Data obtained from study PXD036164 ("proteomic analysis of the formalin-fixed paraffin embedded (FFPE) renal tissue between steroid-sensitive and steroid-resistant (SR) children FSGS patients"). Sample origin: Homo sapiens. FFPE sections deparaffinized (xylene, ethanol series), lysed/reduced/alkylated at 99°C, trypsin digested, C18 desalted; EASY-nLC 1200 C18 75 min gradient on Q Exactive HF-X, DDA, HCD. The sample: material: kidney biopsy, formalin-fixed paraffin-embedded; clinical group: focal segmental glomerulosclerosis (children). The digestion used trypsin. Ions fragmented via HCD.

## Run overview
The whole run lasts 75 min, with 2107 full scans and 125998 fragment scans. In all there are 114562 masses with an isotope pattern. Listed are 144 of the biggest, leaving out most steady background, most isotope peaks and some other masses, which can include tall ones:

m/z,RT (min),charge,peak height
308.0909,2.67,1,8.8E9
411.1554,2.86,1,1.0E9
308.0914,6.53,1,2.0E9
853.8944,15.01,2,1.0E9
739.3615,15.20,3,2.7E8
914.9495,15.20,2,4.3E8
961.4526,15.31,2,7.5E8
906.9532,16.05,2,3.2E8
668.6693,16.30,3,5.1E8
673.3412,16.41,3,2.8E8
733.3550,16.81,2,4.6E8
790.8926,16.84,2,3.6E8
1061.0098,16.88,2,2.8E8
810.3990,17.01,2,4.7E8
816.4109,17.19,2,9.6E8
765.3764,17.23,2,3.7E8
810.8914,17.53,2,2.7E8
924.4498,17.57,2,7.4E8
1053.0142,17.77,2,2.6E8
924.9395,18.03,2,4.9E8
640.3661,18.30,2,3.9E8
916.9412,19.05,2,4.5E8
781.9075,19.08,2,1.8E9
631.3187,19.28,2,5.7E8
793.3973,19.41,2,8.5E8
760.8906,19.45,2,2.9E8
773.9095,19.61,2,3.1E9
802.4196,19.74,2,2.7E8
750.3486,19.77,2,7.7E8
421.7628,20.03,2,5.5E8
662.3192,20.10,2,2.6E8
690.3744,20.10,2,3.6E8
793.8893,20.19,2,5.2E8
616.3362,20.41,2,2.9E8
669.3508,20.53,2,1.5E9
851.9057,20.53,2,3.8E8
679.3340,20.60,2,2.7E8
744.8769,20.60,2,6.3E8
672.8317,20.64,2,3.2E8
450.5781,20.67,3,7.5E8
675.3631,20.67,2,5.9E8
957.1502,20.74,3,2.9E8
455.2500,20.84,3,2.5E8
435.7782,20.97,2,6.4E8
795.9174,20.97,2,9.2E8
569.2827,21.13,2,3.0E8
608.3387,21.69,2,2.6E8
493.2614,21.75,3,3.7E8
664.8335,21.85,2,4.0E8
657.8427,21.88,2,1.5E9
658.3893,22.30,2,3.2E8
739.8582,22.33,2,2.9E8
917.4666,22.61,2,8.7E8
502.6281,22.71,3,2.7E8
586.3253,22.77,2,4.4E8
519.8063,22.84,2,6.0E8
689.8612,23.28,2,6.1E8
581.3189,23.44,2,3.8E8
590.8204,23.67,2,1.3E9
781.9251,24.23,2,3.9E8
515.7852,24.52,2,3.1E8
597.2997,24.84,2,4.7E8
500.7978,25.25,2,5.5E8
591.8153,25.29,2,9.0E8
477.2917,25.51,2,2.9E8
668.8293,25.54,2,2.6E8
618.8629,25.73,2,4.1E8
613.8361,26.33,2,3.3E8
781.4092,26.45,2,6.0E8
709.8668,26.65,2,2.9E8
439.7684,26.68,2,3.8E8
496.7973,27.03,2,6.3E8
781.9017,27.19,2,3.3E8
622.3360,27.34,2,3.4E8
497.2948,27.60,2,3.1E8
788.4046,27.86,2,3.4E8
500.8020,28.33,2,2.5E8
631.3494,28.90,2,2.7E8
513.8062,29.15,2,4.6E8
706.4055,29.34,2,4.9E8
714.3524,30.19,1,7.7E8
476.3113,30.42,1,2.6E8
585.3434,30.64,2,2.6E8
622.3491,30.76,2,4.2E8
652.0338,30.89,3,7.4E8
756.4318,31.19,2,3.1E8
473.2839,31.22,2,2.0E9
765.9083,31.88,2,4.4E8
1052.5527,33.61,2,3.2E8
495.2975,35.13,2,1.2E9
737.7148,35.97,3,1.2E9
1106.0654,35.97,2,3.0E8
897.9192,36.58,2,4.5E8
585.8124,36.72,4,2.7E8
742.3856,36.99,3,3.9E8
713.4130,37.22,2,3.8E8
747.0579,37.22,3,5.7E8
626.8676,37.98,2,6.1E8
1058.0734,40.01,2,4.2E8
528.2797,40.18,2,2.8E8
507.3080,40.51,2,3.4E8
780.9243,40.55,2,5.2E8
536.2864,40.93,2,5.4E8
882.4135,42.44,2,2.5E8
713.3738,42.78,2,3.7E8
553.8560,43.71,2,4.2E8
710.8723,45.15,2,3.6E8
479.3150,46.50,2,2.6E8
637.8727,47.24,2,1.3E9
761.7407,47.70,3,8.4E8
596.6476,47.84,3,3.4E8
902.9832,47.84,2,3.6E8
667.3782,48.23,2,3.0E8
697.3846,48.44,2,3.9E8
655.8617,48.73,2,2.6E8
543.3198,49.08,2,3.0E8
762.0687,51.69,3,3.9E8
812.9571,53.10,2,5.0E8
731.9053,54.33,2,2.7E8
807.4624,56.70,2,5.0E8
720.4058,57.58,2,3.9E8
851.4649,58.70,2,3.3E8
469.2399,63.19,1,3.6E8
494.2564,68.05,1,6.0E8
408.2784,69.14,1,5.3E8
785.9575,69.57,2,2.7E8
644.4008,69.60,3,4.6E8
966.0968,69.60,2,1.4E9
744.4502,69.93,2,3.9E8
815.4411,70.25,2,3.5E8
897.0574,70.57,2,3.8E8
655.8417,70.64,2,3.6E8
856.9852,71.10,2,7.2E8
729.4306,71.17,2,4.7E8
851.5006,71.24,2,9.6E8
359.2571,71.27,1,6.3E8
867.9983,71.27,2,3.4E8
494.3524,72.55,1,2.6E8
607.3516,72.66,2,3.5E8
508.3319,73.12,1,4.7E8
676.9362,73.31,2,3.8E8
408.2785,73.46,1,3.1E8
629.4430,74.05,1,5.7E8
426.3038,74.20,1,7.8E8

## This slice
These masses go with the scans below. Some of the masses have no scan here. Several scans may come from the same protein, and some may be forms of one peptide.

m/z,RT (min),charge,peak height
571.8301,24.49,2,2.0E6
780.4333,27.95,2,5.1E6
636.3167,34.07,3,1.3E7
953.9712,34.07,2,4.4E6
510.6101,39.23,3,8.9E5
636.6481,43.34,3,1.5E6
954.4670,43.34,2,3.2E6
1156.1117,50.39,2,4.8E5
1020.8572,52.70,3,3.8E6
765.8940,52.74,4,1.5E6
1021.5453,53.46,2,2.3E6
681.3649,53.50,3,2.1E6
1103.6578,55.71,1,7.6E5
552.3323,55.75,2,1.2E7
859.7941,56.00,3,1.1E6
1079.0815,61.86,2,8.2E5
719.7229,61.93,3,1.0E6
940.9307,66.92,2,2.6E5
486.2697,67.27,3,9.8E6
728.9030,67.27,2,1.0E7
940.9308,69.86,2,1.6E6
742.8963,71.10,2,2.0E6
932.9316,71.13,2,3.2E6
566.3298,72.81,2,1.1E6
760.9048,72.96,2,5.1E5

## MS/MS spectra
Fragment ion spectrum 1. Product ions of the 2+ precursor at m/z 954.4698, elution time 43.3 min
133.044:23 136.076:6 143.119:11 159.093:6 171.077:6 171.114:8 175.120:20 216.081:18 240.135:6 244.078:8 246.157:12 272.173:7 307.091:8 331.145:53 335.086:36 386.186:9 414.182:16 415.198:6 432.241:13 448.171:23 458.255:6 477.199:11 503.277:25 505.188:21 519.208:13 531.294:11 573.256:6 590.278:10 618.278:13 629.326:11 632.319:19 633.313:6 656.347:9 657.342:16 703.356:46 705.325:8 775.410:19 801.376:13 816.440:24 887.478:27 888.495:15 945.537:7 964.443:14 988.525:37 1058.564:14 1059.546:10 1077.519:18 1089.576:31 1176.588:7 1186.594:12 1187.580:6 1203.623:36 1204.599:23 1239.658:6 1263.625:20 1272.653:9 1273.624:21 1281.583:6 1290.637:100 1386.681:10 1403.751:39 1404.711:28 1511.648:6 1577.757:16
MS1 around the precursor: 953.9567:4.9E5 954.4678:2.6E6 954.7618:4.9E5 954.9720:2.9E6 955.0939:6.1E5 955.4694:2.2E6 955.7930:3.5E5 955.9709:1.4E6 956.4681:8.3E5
Matches:
1. AVC[Carbamidomethyl]M[Carbamidomethyl]LSNTTAVAEAWAR - highly likely
Assignments:
133.044 23 immonium C(cam)
136.076 6 unassigned
143.119 11 a2
159.093 6 immonium W
171.077 6 unassigned
171.114 8 b2
175.120 20 y1
216.081 18 unassigned
240.135 6 unassigned
244.078 8 unassigned
246.157 12 y2
272.173 7 unassigned
307.091 8 unassigned
331.145 53 b3
335.086 36 unassigned
386.186 9 unassigned
414.182 16 unassigned
415.198 6 unassigned
432.241 13 y3
448.171 23 int. VC[Carbamidomethyl]M[Carbamidomethyl]
458.255 6 unassigned
477.199 11 unassigned
503.277 25 y4
505.188 21 unassigned
519.208 13 b4
531.294 11 unassigned
573.256 6 unassigned
590.278 10 unassigned
618.278 13 unassigned
629.326 11 unassigned
632.319 19 y5
633.313 6 unassigned
656.347 9 unassigned
657.342 16 unassigned
703.356 46 y6
705.325 8 unassigned
775.410 19 unassigned
801.376 13 unassigned
816.440 24 unassigned
887.478 27 unassigned
888.495 15 unassigned
945.537 7 unassigned
964.443 14 unassigned
988.525 37 unassigned
1058.564 14 unassigned
1059.546 10 unassigned
1077.519 18 unassigned
1089.576 31 unassigned
1176.588 7 unassigned
1186.594 12 unassigned
1187.580 6 unassigned
1203.623 36 unassigned
1204.599 23 unassigned
1239.658 6 unassigned
1263.625 20 unassigned
1272.653 9 unassigned
1273.624 21 unassigned
1281.583 6 unassigned
1290.637 100 unassigned
1386.681 10 unassigned
1403.751 39 unassigned
1404.711 28 unassigned
1511.648 6 unassigned
1577.757 16 unassigned

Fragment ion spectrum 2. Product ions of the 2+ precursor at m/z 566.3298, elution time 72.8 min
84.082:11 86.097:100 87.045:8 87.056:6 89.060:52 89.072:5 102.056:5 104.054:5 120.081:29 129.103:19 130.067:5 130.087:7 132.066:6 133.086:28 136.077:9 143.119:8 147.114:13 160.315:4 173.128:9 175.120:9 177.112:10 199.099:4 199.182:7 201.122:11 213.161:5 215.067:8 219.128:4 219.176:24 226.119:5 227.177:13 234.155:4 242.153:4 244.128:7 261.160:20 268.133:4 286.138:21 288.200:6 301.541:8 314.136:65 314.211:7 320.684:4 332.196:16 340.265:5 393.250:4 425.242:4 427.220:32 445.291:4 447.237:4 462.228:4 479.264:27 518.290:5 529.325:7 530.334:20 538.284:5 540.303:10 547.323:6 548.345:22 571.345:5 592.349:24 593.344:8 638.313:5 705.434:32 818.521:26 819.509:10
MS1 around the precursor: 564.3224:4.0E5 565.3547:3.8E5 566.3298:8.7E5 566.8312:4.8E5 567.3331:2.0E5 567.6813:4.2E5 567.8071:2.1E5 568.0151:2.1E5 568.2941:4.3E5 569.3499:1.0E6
Matches:
1. [Formyl]-DAVLLLFANK - highly likely
Assignments:
84.082 11 immonium K-NH3
86.097 100 immonium L/I
87.045 8 unassigned
87.056 6 immonium N
89.060 52 unassigned
89.072 5 unassigned
102.056 5 unassigned
104.054 5 unassigned
120.081 29 immonium F
129.103 19 y1-H2O
130.067 5 unassigned
130.087 7 y1-NH3
132.066 6 unassigned
133.086 28 unassigned
136.077 9 unassigned
143.119 8 unassigned
147.114 13 y1
160.315 4 unassigned
173.128 9 unassigned
175.120 9 unassigned
177.112 10 unassigned
199.099 4 unassigned
199.182 7 int. LL-CO
201.122 11 unassigned
213.161 5 int. VL
215.067 8 b2
219.128 4 unassigned
219.176 24 unassigned
226.119 5 unassigned
227.177 13 int. LL
234.155 4 unassigned
242.153 4 unassigned
244.128 7 y2-NH3
261.160 20 y2
268.133 4 unassigned
286.138 21 a3
288.200 6 unassigned
301.541 8 unassigned
314.136 65 b3
314.211 7 unassigned
320.684 4 unassigned
332.196 16 y3
340.265 5 unassigned
393.250 4 unassigned
425.242 4 unassigned
427.220 32 b4
445.291 4 unassigned
447.237 4 unassigned
462.228 4 unassigned
479.264 27 y4
518.290 5 unassigned
529.325 7 unassigned
530.334 20 unassigned
538.284 5 unassigned
540.303 10 b5
547.323 6 unassigned
548.345 22 unassigned
571.345 5 unassigned
592.349 24 y5
593.344 8 unassigned
638.313 5 unassigned
705.434 32 y6
818.521 26 y7
819.509 10 unassigned

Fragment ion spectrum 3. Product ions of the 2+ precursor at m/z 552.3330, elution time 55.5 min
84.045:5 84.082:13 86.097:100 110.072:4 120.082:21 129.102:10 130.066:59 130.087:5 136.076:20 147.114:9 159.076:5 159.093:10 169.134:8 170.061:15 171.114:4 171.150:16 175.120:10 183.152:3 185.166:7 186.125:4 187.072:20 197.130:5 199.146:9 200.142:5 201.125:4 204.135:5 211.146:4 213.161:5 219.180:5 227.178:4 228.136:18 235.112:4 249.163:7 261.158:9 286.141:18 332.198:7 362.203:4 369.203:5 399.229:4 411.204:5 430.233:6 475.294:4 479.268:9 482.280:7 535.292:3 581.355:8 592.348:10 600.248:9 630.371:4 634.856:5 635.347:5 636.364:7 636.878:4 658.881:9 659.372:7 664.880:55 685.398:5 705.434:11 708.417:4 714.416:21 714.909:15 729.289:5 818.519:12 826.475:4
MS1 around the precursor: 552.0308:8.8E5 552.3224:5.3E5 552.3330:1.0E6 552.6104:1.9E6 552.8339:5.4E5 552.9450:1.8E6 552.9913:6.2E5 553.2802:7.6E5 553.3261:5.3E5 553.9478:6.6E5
Against scan 2, this peptide measures about 27.99 Da lighter. Recurring here: that scan's y1, y2, y3, y4, y5, y6 and y7. Shifted by that mass: scan 2's b2 to 187.07, b3 to 286.14, b4 to 399.23.
Matches:
1. DAVLLLFANK - almost certain
Assignments:
84.045 5 unassigned
84.082 13 immonium K-NH3
86.097 100 immonium L/I
110.072 4 unassigned
120.082 21 immonium F
129.102 10 y1-H2O
130.066 59 unassigned
130.087 5 y1-NH3
136.076 20 unassigned
147.114 9 y1
159.076 5 a2
159.093 10 unassigned
169.134 8 unassigned
170.061 15 unassigned
171.114 4 unassigned
171.150 16 unassigned
175.120 10 unassigned
183.152 3 unassigned
185.166 7 unassigned
186.125 4 unassigned
187.072 20 b2
197.130 5 unassigned
199.146 9 unassigned
200.142 5 unassigned
201.125 4 unassigned
204.135 5 unassigned
211.146 4 unassigned
213.161 5 unassigned
219.180 5 unassigned
227.178 4 unassigned
228.136 18 unassigned
235.112 4 unassigned
249.163 7 unassigned
261.158 9 y2
286.141 18 b3
332.198 7 y3
362.203 4 unassigned
369.203 5 unassigned
399.229 4 b4
411.204 5 unassigned
430.233 6 unassigned
475.294 4 unassigned
479.268 9 y4
482.280 7 unassigned
535.292 3 unassigned
581.355 8 unassigned
592.348 10 y5
600.248 9 unassigned
630.371 4 unassigned
634.856 5 unassigned
635.347 5 unassigned
636.364 7 unassigned
636.878 4 unassigned
658.881 9 unassigned
659.372 7 unassigned
664.880 55 unassigned
685.398 5 unassigned
705.434 11 y6
708.417 4 unassigned
714.416 21 unassigned
714.909 15 unassigned
729.289 5 unassigned
818.519 12 y7
826.475 4 unassigned

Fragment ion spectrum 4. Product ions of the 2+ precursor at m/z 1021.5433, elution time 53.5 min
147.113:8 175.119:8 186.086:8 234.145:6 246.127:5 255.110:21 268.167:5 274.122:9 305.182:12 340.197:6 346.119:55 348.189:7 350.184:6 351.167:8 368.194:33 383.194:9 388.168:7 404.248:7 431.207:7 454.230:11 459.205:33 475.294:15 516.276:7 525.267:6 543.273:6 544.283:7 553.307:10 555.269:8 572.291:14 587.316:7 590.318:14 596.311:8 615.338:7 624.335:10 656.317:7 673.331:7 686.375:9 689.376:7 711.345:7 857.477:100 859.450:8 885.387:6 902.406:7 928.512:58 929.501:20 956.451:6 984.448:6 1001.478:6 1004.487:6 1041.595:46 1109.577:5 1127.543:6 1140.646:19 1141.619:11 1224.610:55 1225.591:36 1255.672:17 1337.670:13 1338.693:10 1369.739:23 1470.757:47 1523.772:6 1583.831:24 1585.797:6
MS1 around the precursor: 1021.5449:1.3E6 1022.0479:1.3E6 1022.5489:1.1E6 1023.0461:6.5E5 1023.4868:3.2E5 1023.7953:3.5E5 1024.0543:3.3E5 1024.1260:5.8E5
Matches:
1. ANC[Carbamidomethyl]IITNDVLAPAVDAVASK - almost certain
Assignments:
147.113 8 y1
175.119 8 unassigned
186.086 8 b2
234.145 6 y2
246.127 5 int. C[Carbamidomethyl]I-CO
255.110 21 unassigned
268.167 5 int. PAV
274.122 9 int. C[Carbamidomethyl]I
305.182 12 y3
340.197 6 unassigned
346.119 55 b3
348.189 7 unassigned
350.184 6 unassigned
351.167 8 unassigned
368.194 33 unassigned
383.194 9 int. PAVD
388.168 7 int. NC[Carbamidomethyl]I
404.248 7 y4
431.207 7 a4
454.230 11 int. PAVDA
459.205 33 b4
475.294 15 y5
516.276 7 unassigned
525.267 6 unassigned
543.273 6 unassigned
544.283 7 unassigned
553.307 10 unassigned
555.269 8 b5-NH3
572.291 14 b5
587.316 7 unassigned
590.318 14 y6
596.311 8 unassigned
615.338 7 unassigned
624.335 10 unassigned
656.317 7 b6-NH3
673.331 7 b6
686.375 9 unassigned
689.376 7 y7
711.345 7 unassigned
857.477 100 y9
859.450 8 unassigned
885.387 6 b8-NH3
902.406 7 b8
928.512 58 y10
929.501 20 unassigned
956.451 6 unassigned
984.448 6 b9-NH3
1001.478 6 b9
1004.487 6 unassigned
1041.595 46 y11
1109.577 5 unassigned
1127.543 6 unassigned
1140.646 19 y12
1141.619 11 unassigned
1224.610 55 unassigned
1225.591 36 unassigned
1255.672 17 y13
1337.670 13 unassigned
1338.693 10 unassigned
1369.739 23 y14
1470.757 47 y15
1523.772 6 unassigned
1583.831 24 unassigned
1585.797 6 unassigned

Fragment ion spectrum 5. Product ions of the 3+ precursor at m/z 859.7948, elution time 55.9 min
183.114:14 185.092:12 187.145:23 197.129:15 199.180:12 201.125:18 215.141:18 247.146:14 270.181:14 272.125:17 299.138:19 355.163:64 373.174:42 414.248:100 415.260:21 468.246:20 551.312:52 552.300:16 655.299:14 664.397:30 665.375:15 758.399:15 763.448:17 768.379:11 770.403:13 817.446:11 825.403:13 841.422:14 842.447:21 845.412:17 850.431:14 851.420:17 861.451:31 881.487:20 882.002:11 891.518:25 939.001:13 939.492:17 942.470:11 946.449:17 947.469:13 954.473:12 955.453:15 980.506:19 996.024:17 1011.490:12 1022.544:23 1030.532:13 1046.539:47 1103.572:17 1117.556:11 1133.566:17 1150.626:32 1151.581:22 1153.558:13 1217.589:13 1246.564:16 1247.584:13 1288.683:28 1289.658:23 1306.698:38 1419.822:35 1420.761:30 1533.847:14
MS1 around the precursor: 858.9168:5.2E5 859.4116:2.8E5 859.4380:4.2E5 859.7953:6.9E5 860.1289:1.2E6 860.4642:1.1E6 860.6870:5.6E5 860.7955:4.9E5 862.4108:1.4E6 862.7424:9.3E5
Matches:
1. GDVTITNDGATILK[Formyl]QMQVLHPAAR - highly likely
Assignments:
183.114 14 int. VT-H2O
185.092 12 unassigned
187.145 23 int. TI-CO
197.129 15 int. TI-H2O
199.180 12 unassigned
201.125 18 int. VT
215.141 18 int. TI
247.146 14 unassigned
270.181 14 int. LK[Formyl]
272.125 17 b3
299.138 19 unassigned
355.163 64 b4-H2O
373.174 42 b4
414.248 100 y4
415.260 21 unassigned
468.246 20 b5-H2O
551.312 52 y5
552.300 16 unassigned
655.299 14 unassigned
664.397 30 y6
665.375 15 unassigned
758.399 15 unassigned
763.448 17 y7
768.379 11 unassigned
770.403 13 unassigned
817.446 11 unassigned
825.403 13 unassigned
841.422 14 unassigned
842.447 21 unassigned
845.412 17 unassigned
850.431 14 unassigned
851.420 17 unassigned
861.451 31 unassigned
881.487 20 y16++
882.002 11 unassigned
891.518 25 y8
939.001 13 y17++
939.492 17 unassigned
942.470 11 unassigned
946.449 17 unassigned
947.469 13 unassigned
954.473 12 unassigned
955.453 15 unassigned
980.506 19 unassigned
996.024 17 y18++
1011.490 12 unassigned
1022.544 23 y9
1030.532 13 unassigned
1046.539 47 y19++
1103.572 17 unassigned
1117.556 11 unassigned
1133.566 17 y10-NH3
1150.626 32 y10
1151.581 22 unassigned
1153.558 13 unassigned
1217.589 13 unassigned
1246.564 16 unassigned
1247.584 13 unassigned
1288.683 28 unassigned
1289.658 23 y11-NH3
1306.698 38 y11
1419.822 35 unassigned
1420.761 30 unassigned
1533.847 14 unassigned

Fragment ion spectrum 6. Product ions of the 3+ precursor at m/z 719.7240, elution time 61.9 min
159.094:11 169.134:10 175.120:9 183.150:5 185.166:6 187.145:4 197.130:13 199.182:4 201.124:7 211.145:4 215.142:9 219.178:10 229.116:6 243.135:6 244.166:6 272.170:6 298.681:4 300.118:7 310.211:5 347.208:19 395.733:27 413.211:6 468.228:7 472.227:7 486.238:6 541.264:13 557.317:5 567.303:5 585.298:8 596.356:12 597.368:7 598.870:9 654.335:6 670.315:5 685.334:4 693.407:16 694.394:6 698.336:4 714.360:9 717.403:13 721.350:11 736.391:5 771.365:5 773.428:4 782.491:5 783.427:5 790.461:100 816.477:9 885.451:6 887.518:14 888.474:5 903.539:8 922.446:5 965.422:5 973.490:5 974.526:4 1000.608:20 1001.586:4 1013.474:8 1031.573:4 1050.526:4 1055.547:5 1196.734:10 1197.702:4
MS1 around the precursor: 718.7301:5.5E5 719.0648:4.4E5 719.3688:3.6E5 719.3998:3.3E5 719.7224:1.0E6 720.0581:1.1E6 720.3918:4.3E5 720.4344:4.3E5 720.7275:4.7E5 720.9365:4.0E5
Matches:
1. EIWGVEPSDLQIPPPNIPR - almost certain
Assignments:
159.094 11 immonium W
169.134 10 unassigned
175.120 9 y1
183.150 5 int. IP-CO
185.166 6 unassigned
187.145 4 unassigned
197.130 13 unassigned
199.182 4 unassigned
201.124 7 unassigned
211.145 4 int. IP
215.142 9 a2
219.178 10 unassigned
229.116 6 unassigned
243.135 6 b2
244.166 6 unassigned
272.170 6 y2
298.681 4 y5++
300.118 7 unassigned
310.211 5 unassigned
347.208 19 y6++
395.733 27 y7++
413.211 6 unassigned
468.228 7 b4-H2O
472.227 7 unassigned
486.238 6 b4
541.264 13 int. PSDLQ
557.317 5 unassigned
567.303 5 b5-H2O
585.298 8 b5
596.356 12 y5
597.368 7 unassigned
598.870 9 unassigned
654.335 6 unassigned
670.315 5 unassigned
685.334 4 unassigned
693.407 16 y6
694.394 6 unassigned
698.336 4 unassigned
714.360 9 b6
717.403 13 unassigned
721.350 11 unassigned
736.391 5 unassigned
771.365 5 unassigned
773.428 4 y7-NH3
782.491 5 unassigned
783.427 5 unassigned
790.461 100 y7
816.477 9 unassigned
885.451 6 unassigned
887.518 14 unassigned
888.474 5 unassigned
903.539 8 y8
922.446 5 unassigned
965.422 5 unassigned
973.490 5 unassigned
974.526 4 unassigned
1000.608 20 unassigned
1001.586 4 unassigned
1013.474 8 b9
1031.573 4 unassigned
1050.526 4 unassigned
1055.547 5 unassigned
1196.734 10 unassigned
1197.702 4 unassigned

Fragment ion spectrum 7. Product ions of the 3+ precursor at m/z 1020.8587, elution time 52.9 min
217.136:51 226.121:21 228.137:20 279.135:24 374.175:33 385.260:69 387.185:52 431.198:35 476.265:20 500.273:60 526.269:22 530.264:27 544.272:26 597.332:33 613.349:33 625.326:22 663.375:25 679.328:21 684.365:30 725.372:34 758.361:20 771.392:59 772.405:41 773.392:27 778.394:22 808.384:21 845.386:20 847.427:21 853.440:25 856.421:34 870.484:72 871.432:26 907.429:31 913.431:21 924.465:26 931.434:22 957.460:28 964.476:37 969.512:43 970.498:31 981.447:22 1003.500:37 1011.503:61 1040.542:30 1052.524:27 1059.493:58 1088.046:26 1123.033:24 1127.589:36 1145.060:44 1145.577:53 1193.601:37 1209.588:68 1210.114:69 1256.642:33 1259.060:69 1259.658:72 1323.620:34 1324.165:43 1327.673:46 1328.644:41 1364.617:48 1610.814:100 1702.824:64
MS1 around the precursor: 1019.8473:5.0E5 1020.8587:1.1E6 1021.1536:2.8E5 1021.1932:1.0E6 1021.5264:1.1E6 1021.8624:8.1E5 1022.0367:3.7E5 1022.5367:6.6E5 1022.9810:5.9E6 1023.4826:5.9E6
Matches:
1. IGPFEVENALNEHPSVAESAVVSSPDPIR - almost certain
Assignments:
217.136 51 unassigned
226.121 21 unassigned
228.137 20 unassigned
279.135 24 unassigned
374.175 33 unassigned
385.260 69 y3
387.185 52 int. SVAE
431.198 35 unassigned
476.265 20 y9-H2O++
500.273 60 y4
526.269 22 b5-H2O
530.264 27 unassigned
544.272 26 b5
597.332 33 y5
613.349 33 unassigned
625.326 22 b6-H2O
663.375 25 unassigned
679.328 21 unassigned
684.365 30 y6
725.372 34 unassigned
758.361 20 unassigned
771.392 59 y7
772.405 41 unassigned
773.392 27 unassigned
778.394 22 unassigned
808.384 21 unassigned
845.386 20 unassigned
847.427 21 unassigned
853.440 25 y8-NH3
856.421 34 unassigned
870.484 72 y8
871.432 26 unassigned
907.429 31 unassigned
913.431 21 unassigned
924.465 26 unassigned
931.434 22 unassigned
957.460 28 b9
964.476 37 unassigned
969.512 43 y9
970.498 31 unassigned
981.447 22 unassigned
1003.500 37 unassigned
1011.503 61 unassigned
1040.542 30 unassigned
1052.524 27 y20++
1059.493 58 unassigned
1088.046 26 y21++
1123.033 24 unassigned
1127.589 36 y11
1145.060 44 y22++
1145.577 53 b22++
1193.601 37 unassigned
1209.588 68 y23++
1210.114 69 unassigned
1256.642 33 y12
1259.060 69 unassigned
1259.658 72 unassigned
1323.620 34 y25++
1324.165 43 unassigned
1327.673 46 y13
1328.644 41 unassigned
1364.617 48 unassigned
1610.814 100 y16
1702.824 64 unassigned

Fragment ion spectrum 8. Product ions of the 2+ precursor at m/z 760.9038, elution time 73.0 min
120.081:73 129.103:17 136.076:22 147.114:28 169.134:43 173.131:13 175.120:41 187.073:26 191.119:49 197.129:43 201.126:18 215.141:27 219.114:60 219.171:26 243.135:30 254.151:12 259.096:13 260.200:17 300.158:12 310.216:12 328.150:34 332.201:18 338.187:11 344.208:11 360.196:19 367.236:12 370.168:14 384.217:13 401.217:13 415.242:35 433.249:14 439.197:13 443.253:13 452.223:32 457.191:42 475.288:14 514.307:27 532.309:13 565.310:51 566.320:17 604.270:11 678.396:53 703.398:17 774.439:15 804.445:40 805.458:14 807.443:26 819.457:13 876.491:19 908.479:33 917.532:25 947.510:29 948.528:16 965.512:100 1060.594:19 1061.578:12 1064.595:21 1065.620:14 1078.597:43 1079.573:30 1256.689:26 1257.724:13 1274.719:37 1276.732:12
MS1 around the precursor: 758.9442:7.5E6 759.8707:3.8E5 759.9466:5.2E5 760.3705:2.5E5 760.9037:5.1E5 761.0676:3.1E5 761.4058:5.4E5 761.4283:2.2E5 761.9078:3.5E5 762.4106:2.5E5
Matches:
1. [Formyl]-IGEEFLTDLSQLK - highly likely
Assignments:
120.081 73 immonium F
129.103 17 y1-H2O
136.076 22 unassigned
147.114 28 y1
169.134 43 unassigned
173.131 13 unassigned
175.120 41 unassigned
187.073 26 unassigned
191.119 49 unassigned
197.129 43 unassigned
201.126 18 unassigned
215.141 27 unassigned
219.114 60 unassigned
219.171 26 unassigned
243.135 30 unassigned
254.151 12 unassigned
259.096 13 unassigned
260.200 17 y2
300.158 12 a3
310.216 12 unassigned
328.150 34 b3
332.201 18 unassigned
338.187 11 unassigned
344.208 11 unassigned
360.196 19 unassigned
367.236 12 unassigned
370.168 14 unassigned
384.217 13 unassigned
401.217 13 unassigned
415.242 35 unassigned
433.249 14 unassigned
439.197 13 unassigned
443.253 13 int. LTDL
452.223 32 unassigned
457.191 42 b4
475.288 14 y4
514.307 27 unassigned
532.309 13 unassigned
565.310 51 unassigned
566.320 17 unassigned
604.270 11 b5
678.396 53 unassigned
703.398 17 y6
774.439 15 unassigned
804.445 40 y7
805.458 14 unassigned
807.443 26 unassigned
819.457 13 unassigned
876.491 19 unassigned
908.479 33 unassigned
917.532 25 y8
947.510 29 unassigned
948.528 16 unassigned
965.512 100 unassigned
1060.594 19 unassigned
1061.578 12 unassigned
1064.595 21 y9
1065.620 14 unassigned
1078.597 43 unassigned
1079.573 30 unassigned
1256.689 26 unassigned
1257.724 13 unassigned
1274.719 37 unassigned
1276.732 12 unassigned

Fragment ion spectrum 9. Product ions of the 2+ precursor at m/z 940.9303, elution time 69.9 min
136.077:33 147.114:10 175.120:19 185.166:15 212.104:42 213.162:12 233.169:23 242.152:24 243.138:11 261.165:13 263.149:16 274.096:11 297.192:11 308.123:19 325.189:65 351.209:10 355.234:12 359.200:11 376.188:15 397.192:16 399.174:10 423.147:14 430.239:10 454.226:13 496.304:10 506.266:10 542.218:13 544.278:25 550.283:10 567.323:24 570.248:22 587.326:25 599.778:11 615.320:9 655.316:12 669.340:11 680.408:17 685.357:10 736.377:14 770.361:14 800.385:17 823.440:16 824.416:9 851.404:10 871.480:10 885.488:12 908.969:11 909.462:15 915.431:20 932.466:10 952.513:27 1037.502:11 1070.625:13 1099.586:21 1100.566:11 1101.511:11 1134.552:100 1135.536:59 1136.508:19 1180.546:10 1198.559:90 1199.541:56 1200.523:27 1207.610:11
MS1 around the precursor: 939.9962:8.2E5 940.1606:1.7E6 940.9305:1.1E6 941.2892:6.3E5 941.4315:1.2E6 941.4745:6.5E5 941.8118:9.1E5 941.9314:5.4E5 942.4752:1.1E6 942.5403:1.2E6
Matches:
1. IFDSGYPWDMVFM[Oxidation]TR - highly likely
2. IFDSGYPWDM[Oxidation]VFMTR - less likely
Assignments for the leading candidate:
136.077 33 immonium Y
147.114 10 unassigned
175.120 19 y1
185.166 15 unassigned
212.104 42 unassigned
213.162 12 unassigned
233.169 23 a2
242.152 24 unassigned
243.138 11 unassigned
261.165 13 b2
263.149 16 unassigned
274.096 11 unassigned
297.192 11 unassigned
308.123 19 unassigned
325.189 65 unassigned
351.209 10 unassigned
355.234 12 unassigned
359.200 11 unassigned
376.188 15 b3
397.192 16 unassigned
399.174 10 unassigned
423.147 14 unassigned
430.239 10 unassigned
454.226 13 unassigned
496.304 10 unassigned
506.266 10 unassigned
542.218 13 unassigned
544.278 25 unassigned
550.283 10 unassigned
567.323 24 unassigned
570.248 22 unassigned
587.326 25 unassigned
599.778 11 y9++
615.320 9 unassigned
655.316 12 unassigned
669.340 11 y5
680.408 17 unassigned
685.357 10 unassigned
736.377 14 unassigned
770.361 14 unassigned
800.385 17 y6
823.440 16 unassigned
824.416 9 unassigned
851.404 10 unassigned
871.480 10 unassigned
885.488 12 unassigned
908.969 11 unassigned
909.462 15 unassigned
915.431 20 unassigned
932.466 10 unassigned
952.513 27 unassigned
1037.502 11 unassigned
1070.625 13 unassigned
1099.586 21 unassigned
1100.566 11 unassigned
1101.511 11 y8
1134.552 100 y9-CH4SO
1135.536 59 unassigned
1136.508 19 unassigned
1180.546 10 y9-H2O
1198.559 90 y9
1199.541 56 unassigned
1200.523 27 unassigned
1207.610 11 unassigned

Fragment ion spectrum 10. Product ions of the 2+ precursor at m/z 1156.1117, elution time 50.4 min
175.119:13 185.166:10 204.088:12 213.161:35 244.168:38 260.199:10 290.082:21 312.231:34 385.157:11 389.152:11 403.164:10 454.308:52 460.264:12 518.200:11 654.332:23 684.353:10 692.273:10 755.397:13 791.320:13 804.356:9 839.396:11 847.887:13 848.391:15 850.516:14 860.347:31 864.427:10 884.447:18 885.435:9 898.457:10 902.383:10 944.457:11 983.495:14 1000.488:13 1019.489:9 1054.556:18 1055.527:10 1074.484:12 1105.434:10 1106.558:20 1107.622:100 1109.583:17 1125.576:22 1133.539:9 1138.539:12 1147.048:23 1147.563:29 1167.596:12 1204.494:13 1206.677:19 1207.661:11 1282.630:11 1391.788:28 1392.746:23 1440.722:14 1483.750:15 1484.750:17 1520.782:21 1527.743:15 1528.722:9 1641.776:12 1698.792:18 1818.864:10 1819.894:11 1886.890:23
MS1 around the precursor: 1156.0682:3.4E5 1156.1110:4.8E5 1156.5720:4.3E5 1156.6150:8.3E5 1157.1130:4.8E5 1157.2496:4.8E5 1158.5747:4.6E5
Matches:
1. VLVIGMGNSGTDIAVEASHLAEK - highly likely
Assignments:
175.119 13 unassigned
185.166 10 a2
204.088 12 unassigned
213.161 35 b2
244.168 38 unassigned
260.199 10 unassigned
290.082 21 unassigned
312.231 34 b3
385.157 11 unassigned
389.152 11 unassigned
403.164 10 unassigned
454.308 52 unassigned
460.264 12 unassigned
518.200 11 unassigned
654.332 23 unassigned
684.353 10 unassigned
692.273 10 unassigned
755.397 13 y7
791.320 13 unassigned
804.356 9 unassigned
839.396 11 unassigned
847.887 13 unassigned
848.391 15 unassigned
850.516 14 unassigned
860.347 31 unassigned
864.427 10 unassigned
884.447 18 y8
885.435 9 unassigned
898.457 10 unassigned
902.383 10 unassigned
944.457 11 unassigned
983.495 14 unassigned
1000.488 13 y20++
1019.489 9 unassigned
1054.556 18 y10
1055.527 10 unassigned
1074.484 12 unassigned
1105.434 10 unassigned
1106.558 20 y22++
1107.622 100 unassigned
1109.583 17 unassigned
1125.576 22 unassigned
1133.539 9 unassigned
1138.539 12 unassigned
1147.048 23 unassigned
1147.563 29 unassigned
1167.596 12 unassigned
1204.494 13 unassigned
1206.677 19 unassigned
1207.661 11 unassigned
1282.630 11 unassigned
1391.788 28 unassigned
1392.746 23 unassigned
1440.722 14 y14
1483.750 15 unassigned
1484.750 17 unassigned
1520.782 21 unassigned
1527.743 15 y15
1528.722 9 unassigned
1641.776 12 y16
1698.792 18 unassigned
1818.864 10 unassigned
1819.894 11 unassigned
1886.890 23 y19

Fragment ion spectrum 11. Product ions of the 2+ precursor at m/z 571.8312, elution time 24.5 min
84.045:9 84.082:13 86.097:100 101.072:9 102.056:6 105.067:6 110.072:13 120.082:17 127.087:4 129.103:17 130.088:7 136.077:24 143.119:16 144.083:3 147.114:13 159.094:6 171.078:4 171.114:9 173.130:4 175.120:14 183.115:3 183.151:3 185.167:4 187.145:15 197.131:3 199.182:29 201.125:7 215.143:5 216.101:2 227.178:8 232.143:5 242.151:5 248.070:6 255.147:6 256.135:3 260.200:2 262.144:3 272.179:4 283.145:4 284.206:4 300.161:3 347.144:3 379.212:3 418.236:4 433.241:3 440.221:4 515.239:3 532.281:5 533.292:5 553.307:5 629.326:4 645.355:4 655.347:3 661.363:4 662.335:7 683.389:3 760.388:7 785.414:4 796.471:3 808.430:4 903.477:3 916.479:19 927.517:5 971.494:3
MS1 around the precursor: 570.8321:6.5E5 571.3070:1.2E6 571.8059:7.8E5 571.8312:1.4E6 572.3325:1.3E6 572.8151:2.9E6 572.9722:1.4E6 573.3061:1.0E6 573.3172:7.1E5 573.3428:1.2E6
Matches:
1. IIGVDINK[Formyl]DK - highly likely
Assignments:
84.045 9 unassigned
84.082 13 immonium K-NH3
86.097 100 immonium L/I
101.072 9 unassigned
102.056 6 unassigned
105.067 6 unassigned
110.072 13 unassigned
120.082 17 unassigned
127.087 4 unassigned
129.103 17 y1-H2O
130.088 7 y1-NH3
136.077 24 unassigned
143.119 16 unassigned
144.083 3 unassigned
147.114 13 y1
159.094 6 unassigned
171.078 4 unassigned
171.114 9 unassigned
173.130 4 unassigned
175.120 14 unassigned
183.115 3 unassigned
183.151 3 unassigned
185.167 4 unassigned
187.145 15 unassigned
197.131 3 unassigned
199.182 29 a2
201.125 7 unassigned
215.143 5 unassigned
216.101 2 unassigned
227.178 8 b2
232.143 5 unassigned
242.151 5 unassigned
248.070 6 unassigned
255.147 6 unassigned
256.135 3 unassigned
260.200 2 unassigned
262.144 3 y2
272.179 4 unassigned
283.145 4 unassigned
284.206 4 unassigned
300.161 3 unassigned
347.144 3 unassigned
379.212 3 unassigned
418.236 4 y3
433.241 3 unassigned
440.221 4 unassigned
515.239 3 y4-NH3
532.281 5 y4
533.292 5 unassigned
553.307 5 unassigned
629.326 4 unassigned
645.355 4 y5
655.347 3 unassigned
661.363 4 unassigned
662.335 7 unassigned
683.389 3 unassigned
760.388 7 y6
785.414 4 unassigned
796.471 3 unassigned
808.430 4 unassigned
903.477 3 unassigned
916.479 19 y8
927.517 5 unassigned
971.494 3 unassigned

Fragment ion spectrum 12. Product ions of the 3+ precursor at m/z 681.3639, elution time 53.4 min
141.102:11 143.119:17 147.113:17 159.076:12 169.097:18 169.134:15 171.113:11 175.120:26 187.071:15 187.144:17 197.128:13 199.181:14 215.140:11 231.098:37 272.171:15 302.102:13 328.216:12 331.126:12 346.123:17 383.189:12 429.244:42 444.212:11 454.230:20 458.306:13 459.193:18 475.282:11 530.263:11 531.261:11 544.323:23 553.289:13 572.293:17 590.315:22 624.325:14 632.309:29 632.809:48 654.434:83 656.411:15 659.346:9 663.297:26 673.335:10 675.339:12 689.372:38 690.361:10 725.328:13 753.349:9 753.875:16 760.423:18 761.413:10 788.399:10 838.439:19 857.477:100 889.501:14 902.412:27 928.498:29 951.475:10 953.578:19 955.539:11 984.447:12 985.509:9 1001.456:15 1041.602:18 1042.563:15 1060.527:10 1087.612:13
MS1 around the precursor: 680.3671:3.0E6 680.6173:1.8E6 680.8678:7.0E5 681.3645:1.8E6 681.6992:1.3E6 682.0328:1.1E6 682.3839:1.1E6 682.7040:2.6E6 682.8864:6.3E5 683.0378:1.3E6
Same neutral mass as scan 4, in a different charge state and at about the same time. Shared peaks include that scan's b9, y1, y5, y6, y7, y9, y10 and y11.
Matches:
1. ANC[Carbamidomethyl]IITNDVLAPAVDAVASK - almost certain
Assignments:
141.102 11 unassigned
143.119 17 unassigned
147.113 17 y1
159.076 12 unassigned
169.097 18 unassigned
169.134 15 unassigned
171.113 11 unassigned
175.120 26 unassigned
187.071 15 unassigned
187.144 17 unassigned
197.128 13 unassigned
199.181 14 unassigned
215.140 11 unassigned
231.098 37 unassigned
272.171 15 unassigned
302.102 13 unassigned
328.216 12 unassigned
331.126 12 int. TND
346.123 17 b3
383.189 12 unassigned
429.244 42 y9++
444.212 11 int. ITND
454.230 20 int. PAVDA
458.306 13 unassigned
459.193 18 b4
475.282 11 y5
530.263 11 unassigned
531.261 11 unassigned
544.323 23 unassigned
553.289 13 unassigned
572.293 17 b5
590.315 22 y6
624.325 14 unassigned
632.309 29 unassigned
632.809 48 unassigned
654.434 83 unassigned
656.411 15 unassigned
659.346 9 unassigned
663.297 26 unassigned
673.335 10 b6
675.339 12 unassigned
689.372 38 y7
690.361 10 unassigned
725.328 13 unassigned
753.349 9 unassigned
753.875 16 unassigned
760.423 18 y8
761.413 10 unassigned
788.399 10 unassigned
838.439 19 unassigned
857.477 100 y9
889.501 14 unassigned
902.412 27 b8
928.498 29 y10
951.475 10 unassigned
953.578 19 unassigned
955.539 11 unassigned
984.447 12 b9-NH3
985.509 9 unassigned
1001.456 15 b9
1041.602 18 y11
1042.563 15 unassigned
1060.527 10 unassigned
1087.612 13 unassigned

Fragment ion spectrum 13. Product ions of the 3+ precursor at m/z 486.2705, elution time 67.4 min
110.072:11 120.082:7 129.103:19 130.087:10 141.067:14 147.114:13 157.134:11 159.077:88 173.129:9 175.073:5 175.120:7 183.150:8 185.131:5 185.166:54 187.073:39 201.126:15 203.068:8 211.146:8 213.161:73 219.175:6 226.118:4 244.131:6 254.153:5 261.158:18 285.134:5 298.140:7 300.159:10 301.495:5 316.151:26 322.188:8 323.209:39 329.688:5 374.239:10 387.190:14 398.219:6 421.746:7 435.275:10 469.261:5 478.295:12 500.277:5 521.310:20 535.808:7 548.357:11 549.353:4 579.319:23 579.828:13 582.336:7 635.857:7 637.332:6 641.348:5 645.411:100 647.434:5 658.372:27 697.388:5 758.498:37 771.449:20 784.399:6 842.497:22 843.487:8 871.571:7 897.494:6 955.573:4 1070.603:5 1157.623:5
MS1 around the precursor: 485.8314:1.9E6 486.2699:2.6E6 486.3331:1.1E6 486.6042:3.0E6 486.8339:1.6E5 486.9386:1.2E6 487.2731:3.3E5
Matches:
1. DALSDLALHFLNK - almost certain
Assignments:
110.072 11 immonium H
120.082 7 immonium F
129.103 19 y1-H2O
130.087 10 y1-NH3
141.067 14 unassigned
147.114 13 y1
157.134 11 unassigned
159.077 88 a2
173.129 9 unassigned
175.073 5 int. SD-CO
175.120 7 unassigned
183.150 8 unassigned
185.131 5 unassigned
185.166 54 unassigned
187.073 39 b2
201.126 15 unassigned
203.068 8 int. SD
211.146 8 unassigned
213.161 73 unassigned
219.175 6 unassigned
226.118 4 unassigned
244.131 6 y2-NH3
254.153 5 unassigned
261.158 18 y2
285.134 5 int. HF
298.140 7 int. LSD-H2O
300.159 10 b3
301.495 5 unassigned
316.151 26 int. LSD
322.188 8 unassigned
323.209 39 unassigned
329.688 5 y5++
374.239 10 y3
387.190 14 b4
398.219 6 int. LHF
421.746 7 y7++
435.275 10 unassigned
469.261 5 int. ALHF
478.295 12 y8++
500.277 5 unassigned
521.310 20 y4
535.808 7 y9++
548.357 11 unassigned
549.353 4 unassigned
579.319 23 y10++
579.828 13 unassigned
582.336 7 unassigned
635.857 7 y11++
637.332 6 unassigned
641.348 5 y5-NH3
645.411 100 unassigned
647.434 5 unassigned
658.372 27 y5
697.388 5 unassigned
758.498 37 unassigned
771.449 20 y6
784.399 6 unassigned
842.497 22 y7
843.487 8 unassigned
871.571 7 unassigned
897.494 6 unassigned
955.573 4 y8
1070.603 5 y9
1157.623 5 y10
Likely also present: VLLPLIFR/2 at m/z 485.83, with 175.12: y1; 213.16: b2; 322.19: y2; 435.28: y3; 548.36: y4; 645.41: y5; 758.50: y6

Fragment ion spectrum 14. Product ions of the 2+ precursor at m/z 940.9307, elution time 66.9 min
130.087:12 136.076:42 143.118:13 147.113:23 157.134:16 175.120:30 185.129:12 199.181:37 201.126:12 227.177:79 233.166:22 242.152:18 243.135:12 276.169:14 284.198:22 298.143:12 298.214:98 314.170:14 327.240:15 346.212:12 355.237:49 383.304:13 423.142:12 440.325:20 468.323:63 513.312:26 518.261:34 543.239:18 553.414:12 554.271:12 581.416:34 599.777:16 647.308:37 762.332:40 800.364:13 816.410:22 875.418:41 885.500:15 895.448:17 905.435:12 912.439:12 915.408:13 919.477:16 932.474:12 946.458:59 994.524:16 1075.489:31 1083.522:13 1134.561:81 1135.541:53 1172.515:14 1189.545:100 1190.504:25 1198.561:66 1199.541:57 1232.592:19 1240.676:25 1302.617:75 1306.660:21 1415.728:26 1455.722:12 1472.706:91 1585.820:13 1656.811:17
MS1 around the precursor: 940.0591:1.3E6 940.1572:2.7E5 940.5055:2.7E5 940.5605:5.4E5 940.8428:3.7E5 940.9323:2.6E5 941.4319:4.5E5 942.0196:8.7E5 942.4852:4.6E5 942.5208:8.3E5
The same precursor as scan 9, but 3 min earlier. A modification may sit on another residue here, which would move the fragments between the two sites. Shared peaks include that scan's y1, y9 and y9++.
Matches:
1. IFDSGYPWDM[Oxidation]VFMTR - highly likely
2. IFDSGYPWDMVFM[Oxidation]TR - less likely
Assignments for the leading candidate:
130.087 12 unassigned
136.076 42 immonium Y
143.118 13 unassigned
147.113 23 unassigned
157.134 16 unassigned
175.120 30 y1
185.129 12 unassigned
199.181 37 unassigned
201.126 12 unassigned
227.177 79 unassigned
233.166 22 a2
242.152 18 unassigned
243.135 12 unassigned
276.169 14 y2
284.198 22 unassigned
298.143 12 unassigned
298.214 98 unassigned
314.170 14 unassigned
327.240 15 unassigned
346.212 12 unassigned
355.237 49 unassigned
383.304 13 unassigned
423.142 12 unassigned
440.325 20 unassigned
468.323 63 unassigned
513.312 26 unassigned
518.261 34 unassigned
543.239 18 unassigned
553.414 12 unassigned
554.271 12 y4
581.416 34 unassigned
599.777 16 y9++
647.308 37 unassigned
762.332 40 b7-H2O
800.364 13 y6
816.410 22 unassigned
875.418 41 unassigned
885.500 15 unassigned
895.448 17 unassigned
905.435 12 unassigned
912.439 12 unassigned
915.408 13 y7
919.477 16 unassigned
932.474 12 unassigned
946.458 59 unassigned
994.524 16 unassigned
1075.489 31 unassigned
1083.522 13 unassigned
1134.561 81 unassigned
1135.541 53 unassigned
1172.515 14 unassigned
1189.545 100 unassigned
1190.504 25 unassigned
1198.561 66 y9
1199.541 57 unassigned
1232.592 19 unassigned
1240.676 25 unassigned
1302.617 75 unassigned
1306.660 21 unassigned
1415.728 26 unassigned
1455.722 12 unassigned
1472.706 91 unassigned
1585.820 13 unassigned
1656.811 17 unassigned

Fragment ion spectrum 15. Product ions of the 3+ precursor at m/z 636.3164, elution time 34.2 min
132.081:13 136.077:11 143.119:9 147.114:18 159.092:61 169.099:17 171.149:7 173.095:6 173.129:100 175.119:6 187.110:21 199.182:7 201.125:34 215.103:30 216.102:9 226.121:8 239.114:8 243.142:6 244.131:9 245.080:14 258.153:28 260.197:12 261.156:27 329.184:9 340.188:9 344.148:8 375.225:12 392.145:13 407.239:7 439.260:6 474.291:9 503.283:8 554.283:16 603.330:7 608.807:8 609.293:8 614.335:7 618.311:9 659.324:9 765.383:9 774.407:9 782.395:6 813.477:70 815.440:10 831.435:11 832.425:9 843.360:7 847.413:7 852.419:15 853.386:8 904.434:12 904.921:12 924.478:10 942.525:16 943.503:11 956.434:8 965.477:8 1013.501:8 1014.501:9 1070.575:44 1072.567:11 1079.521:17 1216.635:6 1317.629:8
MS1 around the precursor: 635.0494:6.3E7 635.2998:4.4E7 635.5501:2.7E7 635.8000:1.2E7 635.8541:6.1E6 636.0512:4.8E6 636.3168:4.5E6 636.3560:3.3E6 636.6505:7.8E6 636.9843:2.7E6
Matches:
1. VDEFVTHNLSFDEINK - almost certain
Assignments:
132.081 13 unassigned
136.077 11 unassigned
143.119 9 unassigned
147.114 18 y1
159.092 61 unassigned
169.099 17 unassigned
171.149 7 unassigned
173.095 6 unassigned
173.129 100 unassigned
175.119 6 unassigned
187.110 21 a2
199.182 7 unassigned
201.125 34 unassigned
215.103 30 b2
216.102 9 unassigned
226.121 8 unassigned
239.114 8 unassigned
243.142 6 y4-H2O++
244.131 9 y2-NH3
245.080 14 unassigned
258.153 28 unassigned
260.197 12 unassigned
261.156 27 y2
329.184 9 unassigned
340.188 9 unassigned
344.148 8 b3
375.225 12 unassigned
392.145 13 int. DEF
407.239 7 unassigned
439.260 6 unassigned
474.291 9 unassigned
503.283 8 y4
554.283 16 unassigned
603.330 7 unassigned
608.807 8 y10++
609.293 8 unassigned
614.335 7 unassigned
618.311 9 y5
659.324 9 y11++
765.383 9 y6
774.407 9 unassigned
782.395 6 y13++
813.477 70 unassigned
815.440 10 unassigned
831.435 11 unassigned
832.425 9 unassigned
843.360 7 unassigned
847.413 7 unassigned
852.419 15 y7
853.386 8 unassigned
904.434 12 y15++
904.921 12 unassigned
924.478 10 unassigned
942.525 16 unassigned
943.503 11 unassigned
956.434 8 unassigned
965.477 8 y8
1013.501 8 unassigned
1014.501 9 unassigned
1070.575 44 unassigned
1072.567 11 unassigned
1079.521 17 y9
1216.635 6 unassigned
1317.629 8 y11
Likely also present: SLGAEPLEVDLK/2 at m/z 635.85, with 201.13: b2; 260.20: y2; 329.18: b4; 375.23: y3; 474.29: y4; 813.48: y7; 1070.58: y10

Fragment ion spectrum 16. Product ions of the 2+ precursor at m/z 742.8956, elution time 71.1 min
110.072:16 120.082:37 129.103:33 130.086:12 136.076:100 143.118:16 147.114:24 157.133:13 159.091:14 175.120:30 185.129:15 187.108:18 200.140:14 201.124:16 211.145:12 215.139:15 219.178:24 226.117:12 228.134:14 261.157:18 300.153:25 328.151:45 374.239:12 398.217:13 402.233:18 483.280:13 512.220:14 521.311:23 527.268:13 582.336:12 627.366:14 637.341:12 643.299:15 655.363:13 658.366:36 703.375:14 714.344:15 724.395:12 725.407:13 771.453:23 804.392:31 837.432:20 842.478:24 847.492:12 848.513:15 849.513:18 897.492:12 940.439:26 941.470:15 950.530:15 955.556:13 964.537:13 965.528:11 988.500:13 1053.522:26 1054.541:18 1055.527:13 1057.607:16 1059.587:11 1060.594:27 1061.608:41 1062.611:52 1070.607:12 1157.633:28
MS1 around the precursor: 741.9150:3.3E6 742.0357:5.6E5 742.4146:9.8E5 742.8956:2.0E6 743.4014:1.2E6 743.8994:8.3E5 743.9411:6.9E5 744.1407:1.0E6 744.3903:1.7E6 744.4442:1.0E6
Relative to scan 13, this peptide measures about 27.99 Da heavier. The peaks in common include that scan's y3, y4, y5, y6, y7, y8, y9 and y10. Shifted by that mass: scan 13's b3 to 328.15.
Matches:
1. [Formyl]-DALSDLALHFLNK - highly likely
Assignments:
110.072 16 immonium H
120.082 37 immonium F
129.103 33 y1-H2O
130.086 12 y1-NH3
136.076 100 unassigned
143.118 16 unassigned
147.114 24 y1
157.133 13 unassigned
159.091 14 unassigned
175.120 30 unassigned
185.129 15 unassigned
187.108 18 unassigned
200.140 14 unassigned
201.124 16 unassigned
211.145 12 unassigned
215.139 15 unassigned
219.178 24 unassigned
226.117 12 unassigned
228.134 14 unassigned
261.157 18 y2
300.153 25 a3
328.151 45 b3
374.239 12 y3
398.217 13 int. LHF
402.233 18 unassigned
483.280 13 unassigned
512.220 14 unassigned
521.311 23 y4
527.268 13 unassigned
582.336 12 unassigned
627.366 14 unassigned
637.341 12 unassigned
643.299 15 b6
655.363 13 unassigned
658.366 36 y5
703.375 14 unassigned
714.344 15 b7
724.395 12 unassigned
725.407 13 unassigned
771.453 23 y6
804.392 31 unassigned
837.432 20 unassigned
842.478 24 y7
847.492 12 unassigned
848.513 15 unassigned
849.513 18 unassigned
897.492 12 unassigned
940.439 26 unassigned
941.470 15 unassigned
950.530 15 unassigned
955.556 13 y8
964.537 13 unassigned
965.528 11 unassigned
988.500 13 unassigned
1053.522 26 unassigned
1054.541 18 unassigned
1055.527 13 unassigned
1057.607 16 unassigned
1059.587 11 unassigned
1060.594 27 unassigned
1061.608 41 unassigned
1062.611 52 unassigned
1070.607 12 y9
1157.633 28 y10

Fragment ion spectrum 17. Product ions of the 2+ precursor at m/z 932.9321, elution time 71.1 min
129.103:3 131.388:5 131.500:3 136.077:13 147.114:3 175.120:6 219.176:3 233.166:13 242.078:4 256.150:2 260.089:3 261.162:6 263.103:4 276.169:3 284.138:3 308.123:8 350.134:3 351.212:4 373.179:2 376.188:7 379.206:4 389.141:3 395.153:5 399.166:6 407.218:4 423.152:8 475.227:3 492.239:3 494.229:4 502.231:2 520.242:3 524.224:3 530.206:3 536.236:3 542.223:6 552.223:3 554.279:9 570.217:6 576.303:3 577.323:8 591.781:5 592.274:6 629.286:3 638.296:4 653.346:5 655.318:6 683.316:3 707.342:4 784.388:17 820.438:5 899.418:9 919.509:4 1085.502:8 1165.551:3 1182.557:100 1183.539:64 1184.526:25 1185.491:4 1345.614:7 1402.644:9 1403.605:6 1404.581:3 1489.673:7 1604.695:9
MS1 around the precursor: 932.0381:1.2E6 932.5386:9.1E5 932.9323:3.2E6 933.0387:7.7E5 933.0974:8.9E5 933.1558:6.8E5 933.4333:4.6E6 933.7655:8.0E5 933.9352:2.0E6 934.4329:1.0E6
Relative to scan 9, this peptide measures about 16.00 Da lighter. The peaks in common include that scan's b2, b3 and y1. Shifted by that mass, divided by the ion's charge: that scan's y5 to 653.35, y6 to 784.39, y8 to 1085.50, y9 to 1182.56, y9++ to 591.78.
Matches:
1. IFDSGYPWDMVFMTR - almost certain
Assignments:
129.103 3 unassigned
131.388 5 unassigned
131.500 3 unassigned
136.077 13 immonium Y
147.114 3 unassigned
175.120 6 y1
219.176 3 unassigned
233.166 13 a2
242.078 4 int. DSG-H2O
256.150 2 unassigned
260.089 3 int. DSG
261.162 6 b2
263.103 4 int. FD
276.169 3 y2
284.138 3 unassigned
308.123 8 unassigned
350.134 3 unassigned
351.212 4 unassigned
373.179 2 unassigned
376.188 7 b3
379.206 4 unassigned
389.141 3 unassigned
395.153 5 unassigned
399.166 6 unassigned
407.218 4 y3
423.152 8 int. DSGY
475.227 3 unassigned
492.239 3 unassigned
494.229 4 unassigned
502.231 2 b5-H2O
520.242 3 b5
524.224 3 unassigned
530.206 3 unassigned
536.236 3 unassigned
542.223 6 unassigned
552.223 3 unassigned
554.279 9 y4
570.217 6 unassigned
576.303 3 unassigned
577.323 8 unassigned
591.781 5 y9++
592.274 6 unassigned
629.286 3 unassigned
638.296 4 unassigned
653.346 5 y5
655.318 6 a6
683.316 3 b6
707.342 4 unassigned
784.388 17 y6
820.438 5 unassigned
899.418 9 y7
919.509 4 unassigned
1085.502 8 y8
1165.551 3 unassigned
1182.557 100 y9
1183.539 64 unassigned
1184.526 25 unassigned
1185.491 4 unassigned
1345.614 7 y10
1402.644 9 y11
1403.605 6 unassigned
1404.581 3 unassigned
1489.673 7 y12
1604.695 9 y13

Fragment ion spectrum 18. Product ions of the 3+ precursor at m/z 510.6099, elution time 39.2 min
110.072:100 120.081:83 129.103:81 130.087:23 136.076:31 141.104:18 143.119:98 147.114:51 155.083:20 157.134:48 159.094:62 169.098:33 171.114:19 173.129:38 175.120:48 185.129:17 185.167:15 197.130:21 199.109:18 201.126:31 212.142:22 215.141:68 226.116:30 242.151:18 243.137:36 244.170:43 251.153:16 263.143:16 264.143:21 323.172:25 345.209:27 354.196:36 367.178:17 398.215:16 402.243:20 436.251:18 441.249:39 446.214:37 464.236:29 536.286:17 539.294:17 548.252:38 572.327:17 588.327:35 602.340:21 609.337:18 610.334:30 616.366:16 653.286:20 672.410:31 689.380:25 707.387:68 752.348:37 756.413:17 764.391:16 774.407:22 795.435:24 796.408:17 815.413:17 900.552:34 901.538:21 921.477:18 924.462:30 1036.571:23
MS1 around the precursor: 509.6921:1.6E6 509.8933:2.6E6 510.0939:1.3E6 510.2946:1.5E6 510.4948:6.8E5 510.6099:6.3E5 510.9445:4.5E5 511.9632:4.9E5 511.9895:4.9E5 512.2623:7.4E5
Matches:
1. K[Methyl]PSNPAFWWINR - more likely than not
Assignments:
110.072 100 unassigned
120.081 83 immonium F
129.103 81 unassigned
130.087 23 unassigned
136.076 31 unassigned
141.104 18 unassigned
143.119 98 unassigned
147.114 51 unassigned
155.083 20 unassigned
157.134 48 unassigned
159.094 62 immonium W
169.098 33 unassigned
171.114 19 unassigned
173.129 38 unassigned
175.120 48 y1
185.129 17 unassigned
185.167 15 unassigned
197.130 21 unassigned
199.109 18 unassigned
201.126 31 unassigned
212.142 22 unassigned
215.141 68 unassigned
226.116 30 unassigned
242.151 18 unassigned
243.137 36 unassigned
244.170 43 unassigned
251.153 16 unassigned
263.143 16 unassigned
264.143 21 unassigned
323.172 25 unassigned
345.209 27 unassigned
354.196 36 unassigned
367.178 17 unassigned
398.215 16 unassigned
402.243 20 y3
436.251 18 unassigned
441.249 39 b4
446.214 37 unassigned
464.236 29 unassigned
536.286 17 unassigned
539.294 17 unassigned
548.252 38 unassigned
572.327 17 unassigned
588.327 35 y4
602.340 21 unassigned
609.337 18 b6
610.334 30 unassigned
616.366 16 unassigned
653.286 20 unassigned
672.410 31 unassigned
689.380 25 unassigned
707.387 68 unassigned
752.348 37 unassigned
756.413 17 b7
764.391 16 unassigned
774.407 22 y5
795.435 24 unassigned
796.408 17 unassigned
815.413 17 unassigned
900.552 34 unassigned
901.538 21 unassigned
921.477 18 y6
924.462 30 unassigned
1036.571 23 unassigned

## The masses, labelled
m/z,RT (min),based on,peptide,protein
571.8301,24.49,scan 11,IIGVDINK[Formyl]DK,ADH5
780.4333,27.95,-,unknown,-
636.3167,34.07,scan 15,VDEFVTHNLSFDEINK,ADH5
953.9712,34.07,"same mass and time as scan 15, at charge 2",VDEFVTHNLSFDEINK,ADH5
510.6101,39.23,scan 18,K[Methyl]PSNPAFWWINR (uncertain),"ACSM3, if the peptide is right"
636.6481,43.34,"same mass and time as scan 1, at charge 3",AVC[Carbamidomethyl]M[Carbamidomethyl]LSNTTAVAEAWAR,TUBA1C
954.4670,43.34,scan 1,AVC[Carbamidomethyl]M[Carbamidomethyl]LSNTTAVAEAWAR,TUBA1C
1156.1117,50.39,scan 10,VLVIGMGNSGTDIAVEASHLAEK,FMO1
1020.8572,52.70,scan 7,IGPFEVENALNEHPSVAESAVVSSPDPIR,ACSM3
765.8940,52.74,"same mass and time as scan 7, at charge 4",IGPFEVENALNEHPSVAESAVVSSPDPIR,ACSM3
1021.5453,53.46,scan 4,ANC[Carbamidomethyl]IITNDVLAPAVDAVASK,ACSM3
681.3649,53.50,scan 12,ANC[Carbamidomethyl]IITNDVLAPAVDAVASK,ACSM3
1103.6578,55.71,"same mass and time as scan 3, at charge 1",DAVLLLFANK,ARF4
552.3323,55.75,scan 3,DAVLLLFANK,ARF4
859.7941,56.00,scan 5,GDVTITNDGATILK[Formyl]QMQVLHPAAR,CCT4
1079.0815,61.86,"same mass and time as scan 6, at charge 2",EIWGVEPSDLQIPPPNIPR,PYGB
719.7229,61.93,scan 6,EIWGVEPSDLQIPPPNIPR,PYGB
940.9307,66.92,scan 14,IFDSGYPWDM[Oxidation]VFMTR (site uncertain),FMO1
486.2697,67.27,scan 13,DALSDLALHFLNK,CCT4
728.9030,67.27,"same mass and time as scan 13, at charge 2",DALSDLALHFLNK,CCT4
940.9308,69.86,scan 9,IFDSGYPWDMVFM[Oxidation]TR (site uncertain),FMO1
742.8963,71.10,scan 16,[Formyl]-DALSDLALHFLNK,CCT4
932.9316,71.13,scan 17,IFDSGYPWDMVFMTR,FMO1
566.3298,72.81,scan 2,[Formyl]-DAVLLLFANK,ARF4
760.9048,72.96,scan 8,[Formyl]-IGEEFLTDLSQLK,PYGB

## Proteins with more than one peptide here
- Scans 4, 7 and 12: 2 peptides of Acyl-coenzyme A synthetase ACSM3, mitochondrial (ACSM3, Q53FZ2). These scans cover residues 168-187 and 488-516 of its 586 residues. Scan 18 may belong here too.
- Scans 5, 13 and 16: 2 peptides of T-complex protein 1 subunit delta (CCT4, P50991). These scans cover residues 66-89 and 307-319 of its 539 residues.
- Scans 6 and 8: 2 peptides of Glycogen phosphorylase, brain form (PYGB, P11216). These scans cover residues 508-520 and 824-842 of its 843 residues.
- Scans 9, 10, 14 and 17: 2 peptides of Flavin-containing monooxygenase 1 (FMO1, Q01740). These scans cover residues 187-209 and 224-238 of its 532 residues.
- Scans 11 and 15: 2 peptides of Alcohol dehydrogenase class-3 (ADH5, P11766). These scans cover residues 219-228 and 342-357 of its 374 residues.